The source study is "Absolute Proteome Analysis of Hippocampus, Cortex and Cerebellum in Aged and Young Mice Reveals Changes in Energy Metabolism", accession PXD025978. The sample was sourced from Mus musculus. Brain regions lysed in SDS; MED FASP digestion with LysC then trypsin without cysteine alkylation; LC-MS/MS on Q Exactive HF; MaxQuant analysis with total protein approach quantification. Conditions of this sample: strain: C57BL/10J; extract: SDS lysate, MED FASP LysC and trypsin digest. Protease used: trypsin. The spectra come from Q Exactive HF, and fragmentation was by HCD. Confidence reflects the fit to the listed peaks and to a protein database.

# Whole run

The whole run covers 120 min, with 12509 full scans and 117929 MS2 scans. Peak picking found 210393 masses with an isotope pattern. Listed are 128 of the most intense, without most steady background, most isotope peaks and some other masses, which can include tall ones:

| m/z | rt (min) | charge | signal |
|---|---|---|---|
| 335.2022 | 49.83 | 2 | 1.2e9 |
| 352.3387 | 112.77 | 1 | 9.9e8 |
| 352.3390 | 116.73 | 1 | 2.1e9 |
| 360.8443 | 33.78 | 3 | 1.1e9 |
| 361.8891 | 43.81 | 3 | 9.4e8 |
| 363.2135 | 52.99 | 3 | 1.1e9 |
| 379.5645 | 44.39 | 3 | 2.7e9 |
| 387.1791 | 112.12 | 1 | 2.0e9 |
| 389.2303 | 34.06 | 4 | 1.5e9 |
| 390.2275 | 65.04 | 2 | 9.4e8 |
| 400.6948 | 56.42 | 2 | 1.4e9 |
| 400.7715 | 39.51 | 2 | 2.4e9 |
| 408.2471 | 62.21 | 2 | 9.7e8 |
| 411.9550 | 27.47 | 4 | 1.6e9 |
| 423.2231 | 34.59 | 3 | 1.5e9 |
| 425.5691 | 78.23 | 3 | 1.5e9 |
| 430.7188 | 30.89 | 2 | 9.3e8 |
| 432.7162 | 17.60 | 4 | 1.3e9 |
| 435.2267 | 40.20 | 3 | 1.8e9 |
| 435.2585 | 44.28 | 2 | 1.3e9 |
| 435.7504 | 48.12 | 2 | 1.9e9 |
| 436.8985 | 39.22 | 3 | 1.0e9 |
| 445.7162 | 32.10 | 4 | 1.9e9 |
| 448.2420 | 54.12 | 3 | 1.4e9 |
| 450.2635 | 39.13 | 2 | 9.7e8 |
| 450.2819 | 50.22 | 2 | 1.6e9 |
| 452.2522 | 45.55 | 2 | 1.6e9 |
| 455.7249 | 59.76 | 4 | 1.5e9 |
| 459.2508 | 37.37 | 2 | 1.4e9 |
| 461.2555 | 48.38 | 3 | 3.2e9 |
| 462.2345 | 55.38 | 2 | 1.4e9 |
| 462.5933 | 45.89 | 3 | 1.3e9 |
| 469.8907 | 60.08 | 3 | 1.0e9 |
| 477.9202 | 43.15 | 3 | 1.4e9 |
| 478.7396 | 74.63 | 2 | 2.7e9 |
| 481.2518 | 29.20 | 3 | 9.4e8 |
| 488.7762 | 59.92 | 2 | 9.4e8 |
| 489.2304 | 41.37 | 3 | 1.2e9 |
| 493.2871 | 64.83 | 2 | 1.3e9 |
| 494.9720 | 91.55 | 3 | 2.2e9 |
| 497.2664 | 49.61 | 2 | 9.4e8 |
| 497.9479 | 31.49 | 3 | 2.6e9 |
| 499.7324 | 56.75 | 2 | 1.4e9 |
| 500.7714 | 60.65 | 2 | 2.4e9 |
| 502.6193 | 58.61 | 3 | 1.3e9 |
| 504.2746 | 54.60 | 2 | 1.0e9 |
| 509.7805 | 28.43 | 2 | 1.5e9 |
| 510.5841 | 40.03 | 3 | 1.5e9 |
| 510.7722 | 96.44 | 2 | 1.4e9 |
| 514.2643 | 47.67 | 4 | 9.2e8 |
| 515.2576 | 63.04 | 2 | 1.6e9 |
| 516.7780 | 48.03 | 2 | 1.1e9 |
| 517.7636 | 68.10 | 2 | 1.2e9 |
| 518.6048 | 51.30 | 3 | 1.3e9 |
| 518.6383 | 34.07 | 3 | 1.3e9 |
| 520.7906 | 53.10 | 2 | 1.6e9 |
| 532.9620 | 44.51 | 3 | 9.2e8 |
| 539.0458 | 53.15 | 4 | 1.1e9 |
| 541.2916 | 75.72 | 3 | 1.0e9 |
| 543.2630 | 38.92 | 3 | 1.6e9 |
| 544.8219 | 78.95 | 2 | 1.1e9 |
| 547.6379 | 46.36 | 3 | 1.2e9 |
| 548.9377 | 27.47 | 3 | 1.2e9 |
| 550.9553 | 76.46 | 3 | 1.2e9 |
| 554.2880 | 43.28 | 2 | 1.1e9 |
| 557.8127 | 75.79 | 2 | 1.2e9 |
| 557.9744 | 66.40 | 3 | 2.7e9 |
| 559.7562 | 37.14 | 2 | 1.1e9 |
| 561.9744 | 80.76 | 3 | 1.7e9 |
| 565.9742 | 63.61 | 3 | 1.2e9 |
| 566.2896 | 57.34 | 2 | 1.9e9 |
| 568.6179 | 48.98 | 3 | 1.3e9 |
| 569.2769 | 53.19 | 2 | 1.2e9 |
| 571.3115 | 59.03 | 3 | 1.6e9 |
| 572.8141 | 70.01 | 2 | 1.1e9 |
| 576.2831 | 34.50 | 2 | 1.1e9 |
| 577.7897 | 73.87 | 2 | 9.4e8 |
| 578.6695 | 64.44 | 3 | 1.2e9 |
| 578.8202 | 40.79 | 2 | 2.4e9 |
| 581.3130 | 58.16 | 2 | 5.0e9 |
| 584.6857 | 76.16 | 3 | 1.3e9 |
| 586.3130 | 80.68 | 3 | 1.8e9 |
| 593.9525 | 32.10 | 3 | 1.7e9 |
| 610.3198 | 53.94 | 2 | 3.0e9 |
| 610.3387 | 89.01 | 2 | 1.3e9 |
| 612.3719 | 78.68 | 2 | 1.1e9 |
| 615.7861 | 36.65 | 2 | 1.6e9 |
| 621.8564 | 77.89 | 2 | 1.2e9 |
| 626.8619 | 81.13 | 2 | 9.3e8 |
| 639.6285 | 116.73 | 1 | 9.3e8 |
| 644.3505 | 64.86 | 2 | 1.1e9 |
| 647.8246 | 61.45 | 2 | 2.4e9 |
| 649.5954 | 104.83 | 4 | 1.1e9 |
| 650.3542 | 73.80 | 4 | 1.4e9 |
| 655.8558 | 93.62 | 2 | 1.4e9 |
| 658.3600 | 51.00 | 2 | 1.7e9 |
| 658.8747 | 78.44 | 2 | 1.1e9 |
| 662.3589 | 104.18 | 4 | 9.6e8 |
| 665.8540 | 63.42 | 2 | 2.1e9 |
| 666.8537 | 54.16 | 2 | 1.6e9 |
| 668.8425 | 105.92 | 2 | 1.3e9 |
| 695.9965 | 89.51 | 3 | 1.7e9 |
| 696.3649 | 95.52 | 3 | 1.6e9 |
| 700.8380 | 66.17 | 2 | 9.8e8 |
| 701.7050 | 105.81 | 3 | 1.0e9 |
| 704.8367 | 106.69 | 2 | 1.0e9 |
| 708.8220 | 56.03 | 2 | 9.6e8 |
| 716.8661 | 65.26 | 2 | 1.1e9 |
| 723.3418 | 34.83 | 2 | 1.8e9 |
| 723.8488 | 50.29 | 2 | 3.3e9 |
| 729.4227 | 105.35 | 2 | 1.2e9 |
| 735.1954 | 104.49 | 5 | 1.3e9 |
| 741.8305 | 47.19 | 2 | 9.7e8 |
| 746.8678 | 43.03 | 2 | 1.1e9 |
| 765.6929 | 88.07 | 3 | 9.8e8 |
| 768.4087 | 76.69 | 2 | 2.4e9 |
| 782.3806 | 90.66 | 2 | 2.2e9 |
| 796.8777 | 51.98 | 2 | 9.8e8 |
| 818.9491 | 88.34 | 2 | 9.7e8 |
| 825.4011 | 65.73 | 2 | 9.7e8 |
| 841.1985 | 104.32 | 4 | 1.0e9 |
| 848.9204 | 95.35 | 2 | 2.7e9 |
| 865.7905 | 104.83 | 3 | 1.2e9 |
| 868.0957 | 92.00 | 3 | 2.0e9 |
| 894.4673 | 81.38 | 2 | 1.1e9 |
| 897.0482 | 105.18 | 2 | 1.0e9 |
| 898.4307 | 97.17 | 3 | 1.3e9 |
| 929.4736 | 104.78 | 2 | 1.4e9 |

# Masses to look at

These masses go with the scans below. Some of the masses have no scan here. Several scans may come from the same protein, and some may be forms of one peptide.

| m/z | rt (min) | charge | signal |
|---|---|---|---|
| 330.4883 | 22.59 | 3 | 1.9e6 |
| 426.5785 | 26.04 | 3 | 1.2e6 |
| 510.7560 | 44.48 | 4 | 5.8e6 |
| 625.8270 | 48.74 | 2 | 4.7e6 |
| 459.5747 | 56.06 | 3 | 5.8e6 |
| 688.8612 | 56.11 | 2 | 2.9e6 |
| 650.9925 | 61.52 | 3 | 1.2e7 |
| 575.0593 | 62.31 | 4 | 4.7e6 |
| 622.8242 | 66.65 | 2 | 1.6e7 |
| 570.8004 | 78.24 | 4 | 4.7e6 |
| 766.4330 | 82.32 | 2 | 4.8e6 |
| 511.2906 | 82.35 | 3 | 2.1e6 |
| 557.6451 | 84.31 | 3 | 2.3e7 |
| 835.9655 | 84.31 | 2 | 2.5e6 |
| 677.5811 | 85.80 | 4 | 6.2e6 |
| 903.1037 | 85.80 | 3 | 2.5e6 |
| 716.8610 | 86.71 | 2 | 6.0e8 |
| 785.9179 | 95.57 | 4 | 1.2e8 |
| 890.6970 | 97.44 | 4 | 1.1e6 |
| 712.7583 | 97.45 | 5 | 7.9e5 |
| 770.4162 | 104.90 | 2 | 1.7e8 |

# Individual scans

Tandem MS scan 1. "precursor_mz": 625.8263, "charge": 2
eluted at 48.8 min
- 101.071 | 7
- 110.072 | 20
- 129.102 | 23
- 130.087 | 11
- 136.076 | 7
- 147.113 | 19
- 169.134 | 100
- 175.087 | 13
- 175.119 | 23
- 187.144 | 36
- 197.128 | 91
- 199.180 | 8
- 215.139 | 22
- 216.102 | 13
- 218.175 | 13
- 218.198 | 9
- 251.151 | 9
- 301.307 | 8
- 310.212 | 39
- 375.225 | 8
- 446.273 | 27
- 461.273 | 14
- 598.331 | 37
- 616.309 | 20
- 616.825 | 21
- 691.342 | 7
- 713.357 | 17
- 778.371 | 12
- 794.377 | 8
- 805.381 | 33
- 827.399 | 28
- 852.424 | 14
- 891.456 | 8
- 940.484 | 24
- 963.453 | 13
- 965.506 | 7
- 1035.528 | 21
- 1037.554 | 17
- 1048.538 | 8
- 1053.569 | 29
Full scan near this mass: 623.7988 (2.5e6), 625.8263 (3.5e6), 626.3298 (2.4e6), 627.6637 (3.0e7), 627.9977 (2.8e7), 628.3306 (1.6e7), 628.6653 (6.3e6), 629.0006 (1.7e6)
Plausible peptides:
* [+42.0106]-SRIYQDSALR - 0.99
Fragment assignments: imm(Q) (101.07); imm(Y) (136.08); y1 (175.12); y4 (446.27); parent-H2O++ (616.83); b6 (805.38); y7 (852.42); b8 (963.45); y8 (965.51)

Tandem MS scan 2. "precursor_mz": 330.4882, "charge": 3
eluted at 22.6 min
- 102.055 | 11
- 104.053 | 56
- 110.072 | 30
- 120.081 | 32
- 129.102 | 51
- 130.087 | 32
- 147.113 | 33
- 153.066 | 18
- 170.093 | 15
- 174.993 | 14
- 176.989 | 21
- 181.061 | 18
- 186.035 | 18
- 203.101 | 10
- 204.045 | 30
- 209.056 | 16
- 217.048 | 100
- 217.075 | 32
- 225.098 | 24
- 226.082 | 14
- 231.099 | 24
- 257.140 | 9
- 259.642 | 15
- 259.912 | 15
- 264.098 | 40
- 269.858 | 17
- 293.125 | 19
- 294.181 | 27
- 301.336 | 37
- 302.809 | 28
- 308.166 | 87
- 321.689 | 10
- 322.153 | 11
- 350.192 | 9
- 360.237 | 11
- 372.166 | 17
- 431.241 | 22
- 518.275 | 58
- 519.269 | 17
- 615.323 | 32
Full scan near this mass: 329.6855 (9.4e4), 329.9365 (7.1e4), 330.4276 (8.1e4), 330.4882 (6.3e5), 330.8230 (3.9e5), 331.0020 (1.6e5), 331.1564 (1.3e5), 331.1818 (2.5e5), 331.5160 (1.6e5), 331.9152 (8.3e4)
Plausible peptides:
* ENMPSHFK - 0.99
Fragment assignments: a1 (102.06); imm(M) (104.05); imm(H) (110.07); imm(F) (120.08); y1-H2O (129.10); y1-NH3 (130.09); y1 (147.11); int SH (225.10); b2-H2O (226.08); y4++ (259.64); y2 (294.18); y5++ (308.17); int PSH (322.15); int SHF (372.17); y3 (431.24); y4 (518.28); y5 (615.32)

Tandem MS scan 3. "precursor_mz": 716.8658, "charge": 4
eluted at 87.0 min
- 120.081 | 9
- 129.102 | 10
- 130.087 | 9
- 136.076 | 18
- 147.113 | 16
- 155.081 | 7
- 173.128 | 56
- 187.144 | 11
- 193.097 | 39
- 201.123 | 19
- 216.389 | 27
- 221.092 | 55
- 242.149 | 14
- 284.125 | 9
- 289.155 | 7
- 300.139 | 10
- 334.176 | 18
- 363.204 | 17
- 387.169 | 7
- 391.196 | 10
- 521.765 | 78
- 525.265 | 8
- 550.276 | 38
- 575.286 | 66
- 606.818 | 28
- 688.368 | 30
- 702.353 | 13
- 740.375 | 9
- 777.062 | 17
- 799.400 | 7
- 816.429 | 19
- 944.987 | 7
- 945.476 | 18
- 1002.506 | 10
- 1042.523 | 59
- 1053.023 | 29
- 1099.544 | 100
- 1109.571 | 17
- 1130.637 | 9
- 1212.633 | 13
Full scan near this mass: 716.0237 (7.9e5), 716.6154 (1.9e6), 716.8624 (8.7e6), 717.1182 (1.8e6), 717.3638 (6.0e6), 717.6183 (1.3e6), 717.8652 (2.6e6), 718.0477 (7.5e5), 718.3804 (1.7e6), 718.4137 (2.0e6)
Plausible peptides:
* SICTLQITDTTGSHQFPAMQRLSISK via the M+1 peak - 0.90
Fragment assignments: imm(F) (120.08); y1-H2O (129.10); y1-NH3 (130.09); y1 (147.11); a2 (173.13); b2 (201.12); int PAM (300.14); b4-H2O (387.17); y19+++ (702.35); y17++ (944.99); y18++ (1002.51); y19++ (1053.02); y20++ (1109.57); y10 (1130.64)

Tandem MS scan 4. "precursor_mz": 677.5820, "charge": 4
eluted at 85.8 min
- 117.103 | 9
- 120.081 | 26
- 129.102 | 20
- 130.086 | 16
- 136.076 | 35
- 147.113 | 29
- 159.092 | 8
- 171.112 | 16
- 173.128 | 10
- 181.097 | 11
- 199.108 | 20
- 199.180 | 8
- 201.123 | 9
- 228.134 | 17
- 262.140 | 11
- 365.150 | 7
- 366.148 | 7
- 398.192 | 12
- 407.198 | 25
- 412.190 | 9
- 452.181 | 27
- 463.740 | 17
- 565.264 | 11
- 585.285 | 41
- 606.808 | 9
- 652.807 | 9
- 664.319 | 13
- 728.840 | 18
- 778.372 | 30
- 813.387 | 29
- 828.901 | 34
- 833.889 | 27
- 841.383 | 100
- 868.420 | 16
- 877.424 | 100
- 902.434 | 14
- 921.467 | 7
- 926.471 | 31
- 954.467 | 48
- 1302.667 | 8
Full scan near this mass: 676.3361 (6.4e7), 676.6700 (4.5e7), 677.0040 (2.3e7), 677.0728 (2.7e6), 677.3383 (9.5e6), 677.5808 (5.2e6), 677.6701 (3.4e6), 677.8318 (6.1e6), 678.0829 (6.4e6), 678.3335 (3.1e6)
Plausible peptides:
* GTFRESYIPTVEDTYRQVISCDK - 0.99
Fragment assignments: imm(F) (120.08); y1-H2O (129.10); y1-NH3 (130.09); imm(Y) (136.08); y1 (147.11); int PT-CO (171.11); int TV-CO (173.13); int PT-H2O (181.10); int PT (199.11); int TV (201.12); int QV (228.13); y2 (262.14); y3 (365.15); b7-H2O++ (412.19); y4 (452.18); y5 (565.26); y15+++ (585.29); y10++ (606.81); y11++ (664.32); y12++ (728.84); y13++ (778.37); a7 (813.39); y14++ (828.90); b7 (841.38); y15-H2O++ (868.42); y15++ (877.42); a8 (926.47); b8 (954.47)

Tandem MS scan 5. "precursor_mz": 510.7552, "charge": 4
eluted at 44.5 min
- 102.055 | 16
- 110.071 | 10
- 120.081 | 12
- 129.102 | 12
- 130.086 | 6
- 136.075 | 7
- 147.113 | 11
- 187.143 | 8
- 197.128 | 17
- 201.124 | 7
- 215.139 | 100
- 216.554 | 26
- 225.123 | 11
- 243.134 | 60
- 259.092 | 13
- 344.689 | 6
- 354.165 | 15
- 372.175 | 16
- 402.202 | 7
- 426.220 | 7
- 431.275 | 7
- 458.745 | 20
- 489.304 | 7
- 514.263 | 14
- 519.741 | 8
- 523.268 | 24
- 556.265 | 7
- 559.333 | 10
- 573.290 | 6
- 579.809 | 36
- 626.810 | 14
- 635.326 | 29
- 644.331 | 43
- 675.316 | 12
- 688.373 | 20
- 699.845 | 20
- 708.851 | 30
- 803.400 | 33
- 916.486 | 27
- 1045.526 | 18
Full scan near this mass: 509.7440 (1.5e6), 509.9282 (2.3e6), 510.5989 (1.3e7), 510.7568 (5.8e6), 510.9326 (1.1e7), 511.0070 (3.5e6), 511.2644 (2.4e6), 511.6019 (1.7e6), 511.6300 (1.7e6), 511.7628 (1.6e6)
Plausible peptides:
* RGSWSTLTLSHAHEVCQK - 0.90
Fragment assignments: imm(E) (102.06); imm(H) (110.07); y1-H2O (129.10); y1-NH3 (130.09); y1 (147.11); y6++ (372.18); y9++ (519.74); b5-H2O (556.27); y11++ (626.81); b6 (675.32); b13-H2O++ (708.85)

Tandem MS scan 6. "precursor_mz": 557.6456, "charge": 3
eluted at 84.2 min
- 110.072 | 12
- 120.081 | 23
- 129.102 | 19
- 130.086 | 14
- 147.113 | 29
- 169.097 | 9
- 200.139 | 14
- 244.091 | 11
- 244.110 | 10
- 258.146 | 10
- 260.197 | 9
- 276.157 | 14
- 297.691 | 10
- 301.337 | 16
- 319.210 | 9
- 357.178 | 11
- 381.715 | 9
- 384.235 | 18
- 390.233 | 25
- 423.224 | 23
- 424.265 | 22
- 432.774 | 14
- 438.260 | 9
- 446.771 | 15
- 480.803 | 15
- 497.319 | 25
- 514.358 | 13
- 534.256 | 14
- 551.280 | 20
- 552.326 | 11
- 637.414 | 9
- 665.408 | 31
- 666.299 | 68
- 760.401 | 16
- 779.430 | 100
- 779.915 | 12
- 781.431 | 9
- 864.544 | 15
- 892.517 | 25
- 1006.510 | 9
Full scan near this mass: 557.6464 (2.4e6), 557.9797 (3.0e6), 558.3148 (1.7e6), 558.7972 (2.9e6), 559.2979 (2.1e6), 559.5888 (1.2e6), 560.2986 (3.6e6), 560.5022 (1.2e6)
Plausible peptides:
* INRLPANLLDQFEK - 0.99
Fragment assignments: imm(F) (120.08); y1-H2O (129.10); y1-NH3 (130.09); y1 (147.11); int PA (169.10); a2 (200.14); int DQ (244.09); y2-H2O (258.15); y2 (276.16); b5++ (297.69); int LDQ (357.18); b7-NH3++ (381.72); b3 (384.24); b7++ (390.23); y3 (423.22); b8-NH3++ (438.26); b8++ (446.77); b4 (497.32); y4-NH3 (534.26); y4 (551.28); a6 (637.41); b6 (665.41); y5 (666.30); y13++ (779.43); y8 (1006.51)

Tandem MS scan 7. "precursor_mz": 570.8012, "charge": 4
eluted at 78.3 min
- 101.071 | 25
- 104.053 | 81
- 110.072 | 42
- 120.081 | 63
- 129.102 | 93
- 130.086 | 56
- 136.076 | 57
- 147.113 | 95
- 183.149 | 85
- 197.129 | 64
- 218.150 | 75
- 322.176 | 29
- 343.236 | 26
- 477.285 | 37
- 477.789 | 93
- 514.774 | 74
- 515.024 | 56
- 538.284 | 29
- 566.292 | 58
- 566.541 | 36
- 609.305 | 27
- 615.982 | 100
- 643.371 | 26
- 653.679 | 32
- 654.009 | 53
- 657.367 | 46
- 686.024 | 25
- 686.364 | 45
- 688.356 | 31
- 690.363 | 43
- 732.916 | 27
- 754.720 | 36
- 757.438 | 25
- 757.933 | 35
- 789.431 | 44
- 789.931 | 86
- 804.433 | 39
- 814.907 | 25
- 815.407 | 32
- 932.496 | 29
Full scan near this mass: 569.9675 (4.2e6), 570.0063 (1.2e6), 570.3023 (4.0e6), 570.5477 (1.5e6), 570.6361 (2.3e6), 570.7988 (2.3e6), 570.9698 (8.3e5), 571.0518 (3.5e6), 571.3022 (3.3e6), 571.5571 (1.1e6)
Plausible peptides:
* [-17.0265]-QLPIHRDGFSTLQFPRGEAK - 0.90
Fragment assignments: imm(Q) (101.07); imm(H) (110.07); imm(F) (120.08); y1-H2O (129.10); y1-NH3 (130.09); y1 (147.11); a2 (197.13); y2 (218.15); b3 (322.18); y9-NH3++ (514.77); parent-NH3++++ (566.54); b11-H2O++ (609.31); y16+++ (615.98); y17+++ (653.68); y17+++ 13C (654.01); y6 (657.37); y18+++ (686.02); y18+++ 13C (686.36); b18+++ (688.36); y7 (804.43); y8 (932.50)

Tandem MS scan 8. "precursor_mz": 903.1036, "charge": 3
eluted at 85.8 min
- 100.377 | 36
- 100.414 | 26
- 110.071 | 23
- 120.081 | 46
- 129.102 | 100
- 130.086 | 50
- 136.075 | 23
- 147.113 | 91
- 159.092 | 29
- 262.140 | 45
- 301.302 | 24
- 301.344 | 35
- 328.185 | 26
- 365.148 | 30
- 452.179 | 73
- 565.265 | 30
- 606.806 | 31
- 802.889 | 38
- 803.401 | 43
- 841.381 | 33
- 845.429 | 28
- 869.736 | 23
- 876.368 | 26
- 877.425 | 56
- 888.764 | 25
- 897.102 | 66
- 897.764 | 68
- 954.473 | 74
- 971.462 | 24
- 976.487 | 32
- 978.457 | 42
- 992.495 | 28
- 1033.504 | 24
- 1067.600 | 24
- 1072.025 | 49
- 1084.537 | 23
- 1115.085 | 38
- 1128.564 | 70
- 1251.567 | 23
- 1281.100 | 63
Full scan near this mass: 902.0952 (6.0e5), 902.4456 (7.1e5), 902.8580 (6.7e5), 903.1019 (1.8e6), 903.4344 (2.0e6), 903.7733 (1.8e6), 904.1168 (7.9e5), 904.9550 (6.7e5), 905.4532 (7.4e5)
Same neutral mass as scan 4, in a different charge state and at about the same time. Shared peaks include scan 4's b8, y1, y2, y3, y4, y5, y10++ and y15++.
Plausible peptides:
* GTFRESYIPTVEDTYRQVISCDK - 0.90
Fragment assignments: imm(F) (120.08); y1-H2O (129.10); y1-NH3 (130.09); imm(Y) (136.08); y1 (147.11); y2 (262.14); y3 (365.15); y4 (452.18); y5 (565.27); y10++ (606.81); b7 (841.38); y15++ (877.43); parent-H2O+++ (897.10); b8 (954.47); b9-H2O (1033.50); b18++ (1072.03); b19++ (1128.56); b22++ (1281.10)

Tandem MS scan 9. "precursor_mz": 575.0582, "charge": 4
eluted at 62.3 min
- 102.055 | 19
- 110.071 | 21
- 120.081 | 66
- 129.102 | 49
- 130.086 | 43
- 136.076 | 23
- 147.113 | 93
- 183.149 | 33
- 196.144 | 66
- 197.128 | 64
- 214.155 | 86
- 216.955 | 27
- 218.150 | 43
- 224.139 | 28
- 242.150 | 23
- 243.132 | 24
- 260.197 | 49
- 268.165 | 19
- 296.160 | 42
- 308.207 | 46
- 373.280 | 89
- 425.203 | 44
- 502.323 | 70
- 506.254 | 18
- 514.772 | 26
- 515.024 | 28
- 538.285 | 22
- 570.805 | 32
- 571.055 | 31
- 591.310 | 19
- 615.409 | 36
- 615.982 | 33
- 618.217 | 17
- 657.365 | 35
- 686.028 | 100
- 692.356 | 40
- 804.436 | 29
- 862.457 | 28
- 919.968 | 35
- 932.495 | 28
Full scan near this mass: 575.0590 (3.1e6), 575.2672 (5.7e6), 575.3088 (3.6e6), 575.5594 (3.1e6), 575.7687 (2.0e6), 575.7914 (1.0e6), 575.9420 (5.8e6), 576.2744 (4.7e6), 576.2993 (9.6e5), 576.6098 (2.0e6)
Compared with scan 7, this peptide measures about 17.03 Da heavier. The peaks in common include scan 7's y1, y2, y6, y7, y8, y16+++ and y18+++.
Plausible peptides:
* QLPIHRDGFSTLQFPRGEAK - 0.90
Fragment assignments: imm(E) (102.06); imm(H) (110.07); imm(F) (120.08); y1-H2O (129.10); y1-NH3 (130.09); y1 (147.11); a2 (214.16); y2 (218.15); b2-H2O (224.14); b2 (242.15); y18++++ (514.77); y18++++ 13C (515.02); parent-NH3++++ (570.81); parent-NH3++++ 13C (571.06); y16+++ (615.98); y6 (657.37); y18+++ (686.03); y7 (804.44); y8 (932.50)

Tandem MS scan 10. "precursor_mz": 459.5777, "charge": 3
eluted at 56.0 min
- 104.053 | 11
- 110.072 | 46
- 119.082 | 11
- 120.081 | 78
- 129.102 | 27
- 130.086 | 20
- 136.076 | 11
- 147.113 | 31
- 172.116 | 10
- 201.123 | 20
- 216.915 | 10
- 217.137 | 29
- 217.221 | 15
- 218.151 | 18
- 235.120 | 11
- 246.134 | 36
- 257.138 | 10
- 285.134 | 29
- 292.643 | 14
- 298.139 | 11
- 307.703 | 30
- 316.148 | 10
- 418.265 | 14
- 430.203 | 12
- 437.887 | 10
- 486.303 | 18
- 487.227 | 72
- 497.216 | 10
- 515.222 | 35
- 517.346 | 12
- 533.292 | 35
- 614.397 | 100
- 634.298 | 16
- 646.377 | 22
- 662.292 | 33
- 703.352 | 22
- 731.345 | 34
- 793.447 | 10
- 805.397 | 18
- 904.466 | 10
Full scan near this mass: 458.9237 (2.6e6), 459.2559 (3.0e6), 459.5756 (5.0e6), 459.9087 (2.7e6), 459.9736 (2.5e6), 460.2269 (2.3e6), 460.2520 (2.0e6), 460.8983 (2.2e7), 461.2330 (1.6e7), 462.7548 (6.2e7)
Plausible peptides:
* TRGDGPFIDSLAK - 0.99
Fragment assignments: imm(F) (120.08); y1-H2O (129.10); y1-NH3 (130.09); y1 (147.11); y2-NH3 (201.12); y2 (218.15); b6++ (292.64); int IDS-H2O (298.14); int IDS (316.15); y4 (418.27); b4 (430.20); b5 (487.23); y5 (533.29); y6 (646.38); a7 (703.35); b7 (731.35); y7 (793.45)
Looks chimeric with: HFTEFVPLRTK, charge 3, m/z 458.92; its peaks: b2 (285.13); b4 (515.22); y4 (517.35); y5 (614.40); b5 (662.29)

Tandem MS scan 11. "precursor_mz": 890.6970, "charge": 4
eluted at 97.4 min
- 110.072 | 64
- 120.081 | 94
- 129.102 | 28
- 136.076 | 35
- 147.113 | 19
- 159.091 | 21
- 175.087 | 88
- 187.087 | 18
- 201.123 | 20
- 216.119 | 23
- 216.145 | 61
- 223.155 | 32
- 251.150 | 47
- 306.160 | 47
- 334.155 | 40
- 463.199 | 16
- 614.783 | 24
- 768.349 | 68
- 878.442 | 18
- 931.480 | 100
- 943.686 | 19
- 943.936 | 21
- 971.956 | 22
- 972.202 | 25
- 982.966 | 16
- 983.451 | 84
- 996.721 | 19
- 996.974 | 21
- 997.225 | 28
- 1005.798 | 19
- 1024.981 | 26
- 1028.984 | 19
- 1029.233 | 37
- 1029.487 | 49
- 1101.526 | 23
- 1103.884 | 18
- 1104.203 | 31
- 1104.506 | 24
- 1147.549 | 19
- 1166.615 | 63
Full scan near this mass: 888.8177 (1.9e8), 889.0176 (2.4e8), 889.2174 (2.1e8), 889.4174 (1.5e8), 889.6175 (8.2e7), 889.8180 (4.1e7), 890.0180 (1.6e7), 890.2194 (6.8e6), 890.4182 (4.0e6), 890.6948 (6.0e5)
Plausible peptides:
* HLSDSLDPPHEPLFAGPDRNPYLLSPTEAFAR - 0.60
* none of these - 0.40
Fragment assignments: imm(H) (110.07); imm(F) (120.08); imm(Y) (136.08); a2 (223.16); b2 (251.15); b11++ (614.78); b7 (768.35); y8 (878.44); y25+++ (931.48); y30+++ (1103.88); y21++ (1166.62)

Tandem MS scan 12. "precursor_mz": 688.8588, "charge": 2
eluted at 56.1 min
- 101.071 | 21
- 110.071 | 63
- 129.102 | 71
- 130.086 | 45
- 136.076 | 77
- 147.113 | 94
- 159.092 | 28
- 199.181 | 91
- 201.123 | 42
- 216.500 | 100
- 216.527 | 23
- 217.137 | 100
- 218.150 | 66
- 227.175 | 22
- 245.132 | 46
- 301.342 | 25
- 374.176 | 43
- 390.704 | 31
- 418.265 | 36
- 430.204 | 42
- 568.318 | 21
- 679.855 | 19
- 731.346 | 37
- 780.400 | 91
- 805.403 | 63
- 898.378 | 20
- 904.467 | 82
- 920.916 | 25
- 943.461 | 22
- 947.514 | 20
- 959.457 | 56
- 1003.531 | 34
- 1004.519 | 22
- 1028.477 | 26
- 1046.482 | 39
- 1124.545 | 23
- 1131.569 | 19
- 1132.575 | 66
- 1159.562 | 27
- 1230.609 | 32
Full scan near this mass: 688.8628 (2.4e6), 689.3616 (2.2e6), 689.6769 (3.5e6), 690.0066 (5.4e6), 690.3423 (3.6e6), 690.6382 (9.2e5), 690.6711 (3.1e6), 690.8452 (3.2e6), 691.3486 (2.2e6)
Same neutral mass as scan 10, in a different charge state and at about the same time. Shared peaks include scan 10's b4, b7, y1, y2 and y4.
Plausible peptides:
* TRGDGPFIDSLAK - 0.99
Fragment assignments: y1-H2O (129.10); y1-NH3 (130.09); y1 (147.11); y2-NH3 (201.12); y2 (218.15); y4 (418.27); b4 (430.20); parent-H2O++ (679.86); b7 (731.35); y9 (947.51); b9 (959.46); b10-H2O (1028.48); b10 (1046.48); b11 (1159.56); b12 (1230.61)

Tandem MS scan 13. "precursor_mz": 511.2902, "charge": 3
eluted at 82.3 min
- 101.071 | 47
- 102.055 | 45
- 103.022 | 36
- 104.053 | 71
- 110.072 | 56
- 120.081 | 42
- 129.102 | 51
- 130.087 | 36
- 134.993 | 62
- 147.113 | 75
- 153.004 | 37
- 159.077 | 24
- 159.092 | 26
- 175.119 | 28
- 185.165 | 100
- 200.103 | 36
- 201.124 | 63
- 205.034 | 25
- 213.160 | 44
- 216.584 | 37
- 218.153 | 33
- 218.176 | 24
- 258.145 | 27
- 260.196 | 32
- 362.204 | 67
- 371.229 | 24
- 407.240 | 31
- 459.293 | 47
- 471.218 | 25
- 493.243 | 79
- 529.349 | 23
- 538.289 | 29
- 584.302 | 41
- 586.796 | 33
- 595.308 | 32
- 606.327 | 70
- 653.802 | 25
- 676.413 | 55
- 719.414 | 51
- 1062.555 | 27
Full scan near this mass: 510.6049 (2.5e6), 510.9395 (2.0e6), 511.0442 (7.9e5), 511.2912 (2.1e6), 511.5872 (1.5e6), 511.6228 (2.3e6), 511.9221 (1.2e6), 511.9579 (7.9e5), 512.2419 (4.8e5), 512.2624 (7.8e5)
Plausible peptides:
* VLSAVGSAQLLMSQK - 0.99
Fragment assignments: imm(Q) (101.07); imm(M) (104.05); y1-H2O (129.10); y1-NH3 (130.09); y1 (147.11); a2 (185.17); b2 (213.16); y2-NH3 (258.15); y3 (362.20); b4 (371.23); y4 (493.24); y5 (606.33); y6 (719.41); y10 (1062.56)

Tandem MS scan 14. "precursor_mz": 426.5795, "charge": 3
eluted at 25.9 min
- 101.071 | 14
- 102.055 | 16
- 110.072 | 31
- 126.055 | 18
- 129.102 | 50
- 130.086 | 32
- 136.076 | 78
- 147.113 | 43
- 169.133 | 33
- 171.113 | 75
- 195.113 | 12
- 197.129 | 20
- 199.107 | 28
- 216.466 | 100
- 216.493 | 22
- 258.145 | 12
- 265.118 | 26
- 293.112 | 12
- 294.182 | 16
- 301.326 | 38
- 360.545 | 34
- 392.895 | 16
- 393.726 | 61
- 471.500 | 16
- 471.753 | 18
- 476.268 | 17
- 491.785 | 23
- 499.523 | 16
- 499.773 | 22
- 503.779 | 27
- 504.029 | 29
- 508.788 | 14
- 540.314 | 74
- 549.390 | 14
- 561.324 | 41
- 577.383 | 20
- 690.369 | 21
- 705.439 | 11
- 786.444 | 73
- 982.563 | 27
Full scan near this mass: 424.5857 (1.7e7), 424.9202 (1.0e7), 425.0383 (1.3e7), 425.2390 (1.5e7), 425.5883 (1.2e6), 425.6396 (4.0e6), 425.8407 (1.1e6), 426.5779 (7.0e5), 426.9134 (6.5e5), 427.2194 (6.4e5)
Plausible peptides:
* TPPPVPPRTTSK - 0.85
* none of these - 0.15
Fragment assignments: y1-H2O (129.10); y1-NH3 (130.09); y1 (147.11); a2 (171.11); b2 (199.11); int PPV (294.18); y10+++ (360.55); y11+++ (392.90); y7++ (393.73); y9++ (491.79); y10++ (540.31); y7 (786.44); y9 (982.56)

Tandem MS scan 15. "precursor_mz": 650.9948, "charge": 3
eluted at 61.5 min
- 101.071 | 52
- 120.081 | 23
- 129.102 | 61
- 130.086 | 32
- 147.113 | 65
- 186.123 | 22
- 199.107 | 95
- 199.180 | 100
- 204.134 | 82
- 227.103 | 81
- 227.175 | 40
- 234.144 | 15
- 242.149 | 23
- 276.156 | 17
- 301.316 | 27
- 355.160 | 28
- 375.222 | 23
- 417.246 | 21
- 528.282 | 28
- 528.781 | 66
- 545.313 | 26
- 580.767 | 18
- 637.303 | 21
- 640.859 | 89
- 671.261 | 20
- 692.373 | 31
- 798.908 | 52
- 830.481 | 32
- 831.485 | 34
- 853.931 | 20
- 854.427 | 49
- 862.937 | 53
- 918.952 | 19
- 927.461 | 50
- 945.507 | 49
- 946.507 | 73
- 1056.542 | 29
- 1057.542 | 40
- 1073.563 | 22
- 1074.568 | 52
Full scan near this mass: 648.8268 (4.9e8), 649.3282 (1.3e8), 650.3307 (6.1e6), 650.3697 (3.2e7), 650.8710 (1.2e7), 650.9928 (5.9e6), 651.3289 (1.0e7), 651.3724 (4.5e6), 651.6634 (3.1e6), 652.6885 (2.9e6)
Plausible peptides:
* PEQSNDYRVAVFGAGGVGK - 0.99
Fragment assignments: imm(Q) (101.07); imm(F) (120.08); y1-H2O (129.10); y1-NH3 (130.09); y1 (147.11); y2-H2O (186.12); a2 (199.11); y2 (204.13); b2 (227.10); b3 (355.16); y5 (417.25); y7-NH3 (528.28); b10++ (580.77); y13++ (640.86); b6 (671.26); y8 (692.37); y16++ (798.91); y17-H2O++ (853.93); y17-NH3++ (854.43); y17++ (862.94); y18-NH3++ (918.95); y18++ (927.46)

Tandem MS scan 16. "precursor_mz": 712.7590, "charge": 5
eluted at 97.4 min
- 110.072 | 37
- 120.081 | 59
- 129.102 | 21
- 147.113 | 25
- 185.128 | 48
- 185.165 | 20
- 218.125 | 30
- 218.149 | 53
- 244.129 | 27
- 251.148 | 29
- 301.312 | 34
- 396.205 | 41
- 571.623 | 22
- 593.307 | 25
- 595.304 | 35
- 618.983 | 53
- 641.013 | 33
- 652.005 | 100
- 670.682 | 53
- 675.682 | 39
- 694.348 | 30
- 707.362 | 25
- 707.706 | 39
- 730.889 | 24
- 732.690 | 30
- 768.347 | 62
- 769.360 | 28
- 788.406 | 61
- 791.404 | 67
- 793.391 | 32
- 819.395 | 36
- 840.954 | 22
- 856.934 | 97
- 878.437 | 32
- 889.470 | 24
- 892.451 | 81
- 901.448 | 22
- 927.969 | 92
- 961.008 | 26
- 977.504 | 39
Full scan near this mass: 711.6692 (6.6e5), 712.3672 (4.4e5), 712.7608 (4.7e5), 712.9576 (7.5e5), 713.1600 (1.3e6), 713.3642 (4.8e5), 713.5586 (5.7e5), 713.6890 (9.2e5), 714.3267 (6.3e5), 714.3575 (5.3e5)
Plausible peptides:
* HLSDSLDPPHEPLFAGPDRNPYLLSPTEAFAR - 0.90
Fragment assignments: imm(H) (110.07); imm(F) (120.08); b2 (251.15); y7++ (396.21); y5 (593.31); y6 (694.35); y13-H2O++ (730.89); b20+++ (732.69); b7 (768.35); y7 (791.40); b14++ (793.39); b22+++ (819.40); y8 (878.44)

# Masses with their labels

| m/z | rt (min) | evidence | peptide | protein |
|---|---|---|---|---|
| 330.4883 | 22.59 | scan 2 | ENMPSHFK | Pip4k2a |
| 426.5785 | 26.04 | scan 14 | TPPPVPPRTTSK | Dlgap4 (or a close relative) |
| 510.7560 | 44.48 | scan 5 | RGSWSTLTLSHAHEVCQK | Dlgap4 |
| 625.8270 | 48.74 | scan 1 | [+42.0106]-SRIYQDSALR | Arpin |
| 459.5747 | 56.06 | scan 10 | TRGDGPFIDSLAK | Arpin |
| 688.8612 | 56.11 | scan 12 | TRGDGPFIDSLAK | Arpin |
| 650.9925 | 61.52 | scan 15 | PEQSNDYRVAVFGAGGVGK | Diras2 |
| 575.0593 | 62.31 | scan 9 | QLPIHRDGFSTLQFPRGEAK | Dlgap4 |
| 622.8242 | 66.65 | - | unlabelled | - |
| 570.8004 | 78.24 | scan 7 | [-17.0265]-QLPIHRDGFSTLQFPRGEAK | Dlgap4 |
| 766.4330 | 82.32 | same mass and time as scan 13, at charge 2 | VLSAVGSAQLLMSQK | Dlgap4 |
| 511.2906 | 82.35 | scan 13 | VLSAVGSAQLLMSQK | Dlgap4 |
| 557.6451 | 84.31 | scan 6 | INRLPANLLDQFEK | Dlgap4 |
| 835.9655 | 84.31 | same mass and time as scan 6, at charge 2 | INRLPANLLDQFEK | Dlgap4 |
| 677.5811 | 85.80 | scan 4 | GTFRESYIPTVEDTYRQVISCDK | Diras2 |
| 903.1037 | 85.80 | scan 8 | GTFRESYIPTVEDTYRQVISCDK | Diras2 |
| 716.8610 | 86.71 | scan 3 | SICTLQITDTTGSHQFPAMQRLSISK via the M+1 peak | Diras2 |
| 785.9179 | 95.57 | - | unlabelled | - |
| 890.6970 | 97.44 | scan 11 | HLSDSLDPPHEPLFAGPDRNPYLLSPTEAFAR (uncertain) | Dlgap4, if the peptide is right |
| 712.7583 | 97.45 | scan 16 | HLSDSLDPPHEPLFAGPDRNPYLLSPTEAFAR | Dlgap4 |
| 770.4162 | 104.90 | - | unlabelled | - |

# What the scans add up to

- Scans 1, 10 and 12: 2 peptides of Arpin (Arpin, Q9D0A3). These scans cover residues 2-11 and 162-174 of its 226 residues.
- Scans 3, 4, 8 and 15: 3 peptides of GTP-binding protein Di-Ras2 (Diras2, Q5PR73). These scans cover residues 2-20 and 30-78 of its 199 residues.
- Scans 5, 6, 7, 9, 13, 14 and 16: 6 peptides of Disks large-associated protein 4 (Dlgap4, B1AZP2). These scans cover residues 11-42, 97-130, 290-307, 560-571 and 842-856 of its 992 residues. 1 of the peptides could also come from a close relative. Scan 11 may belong here too.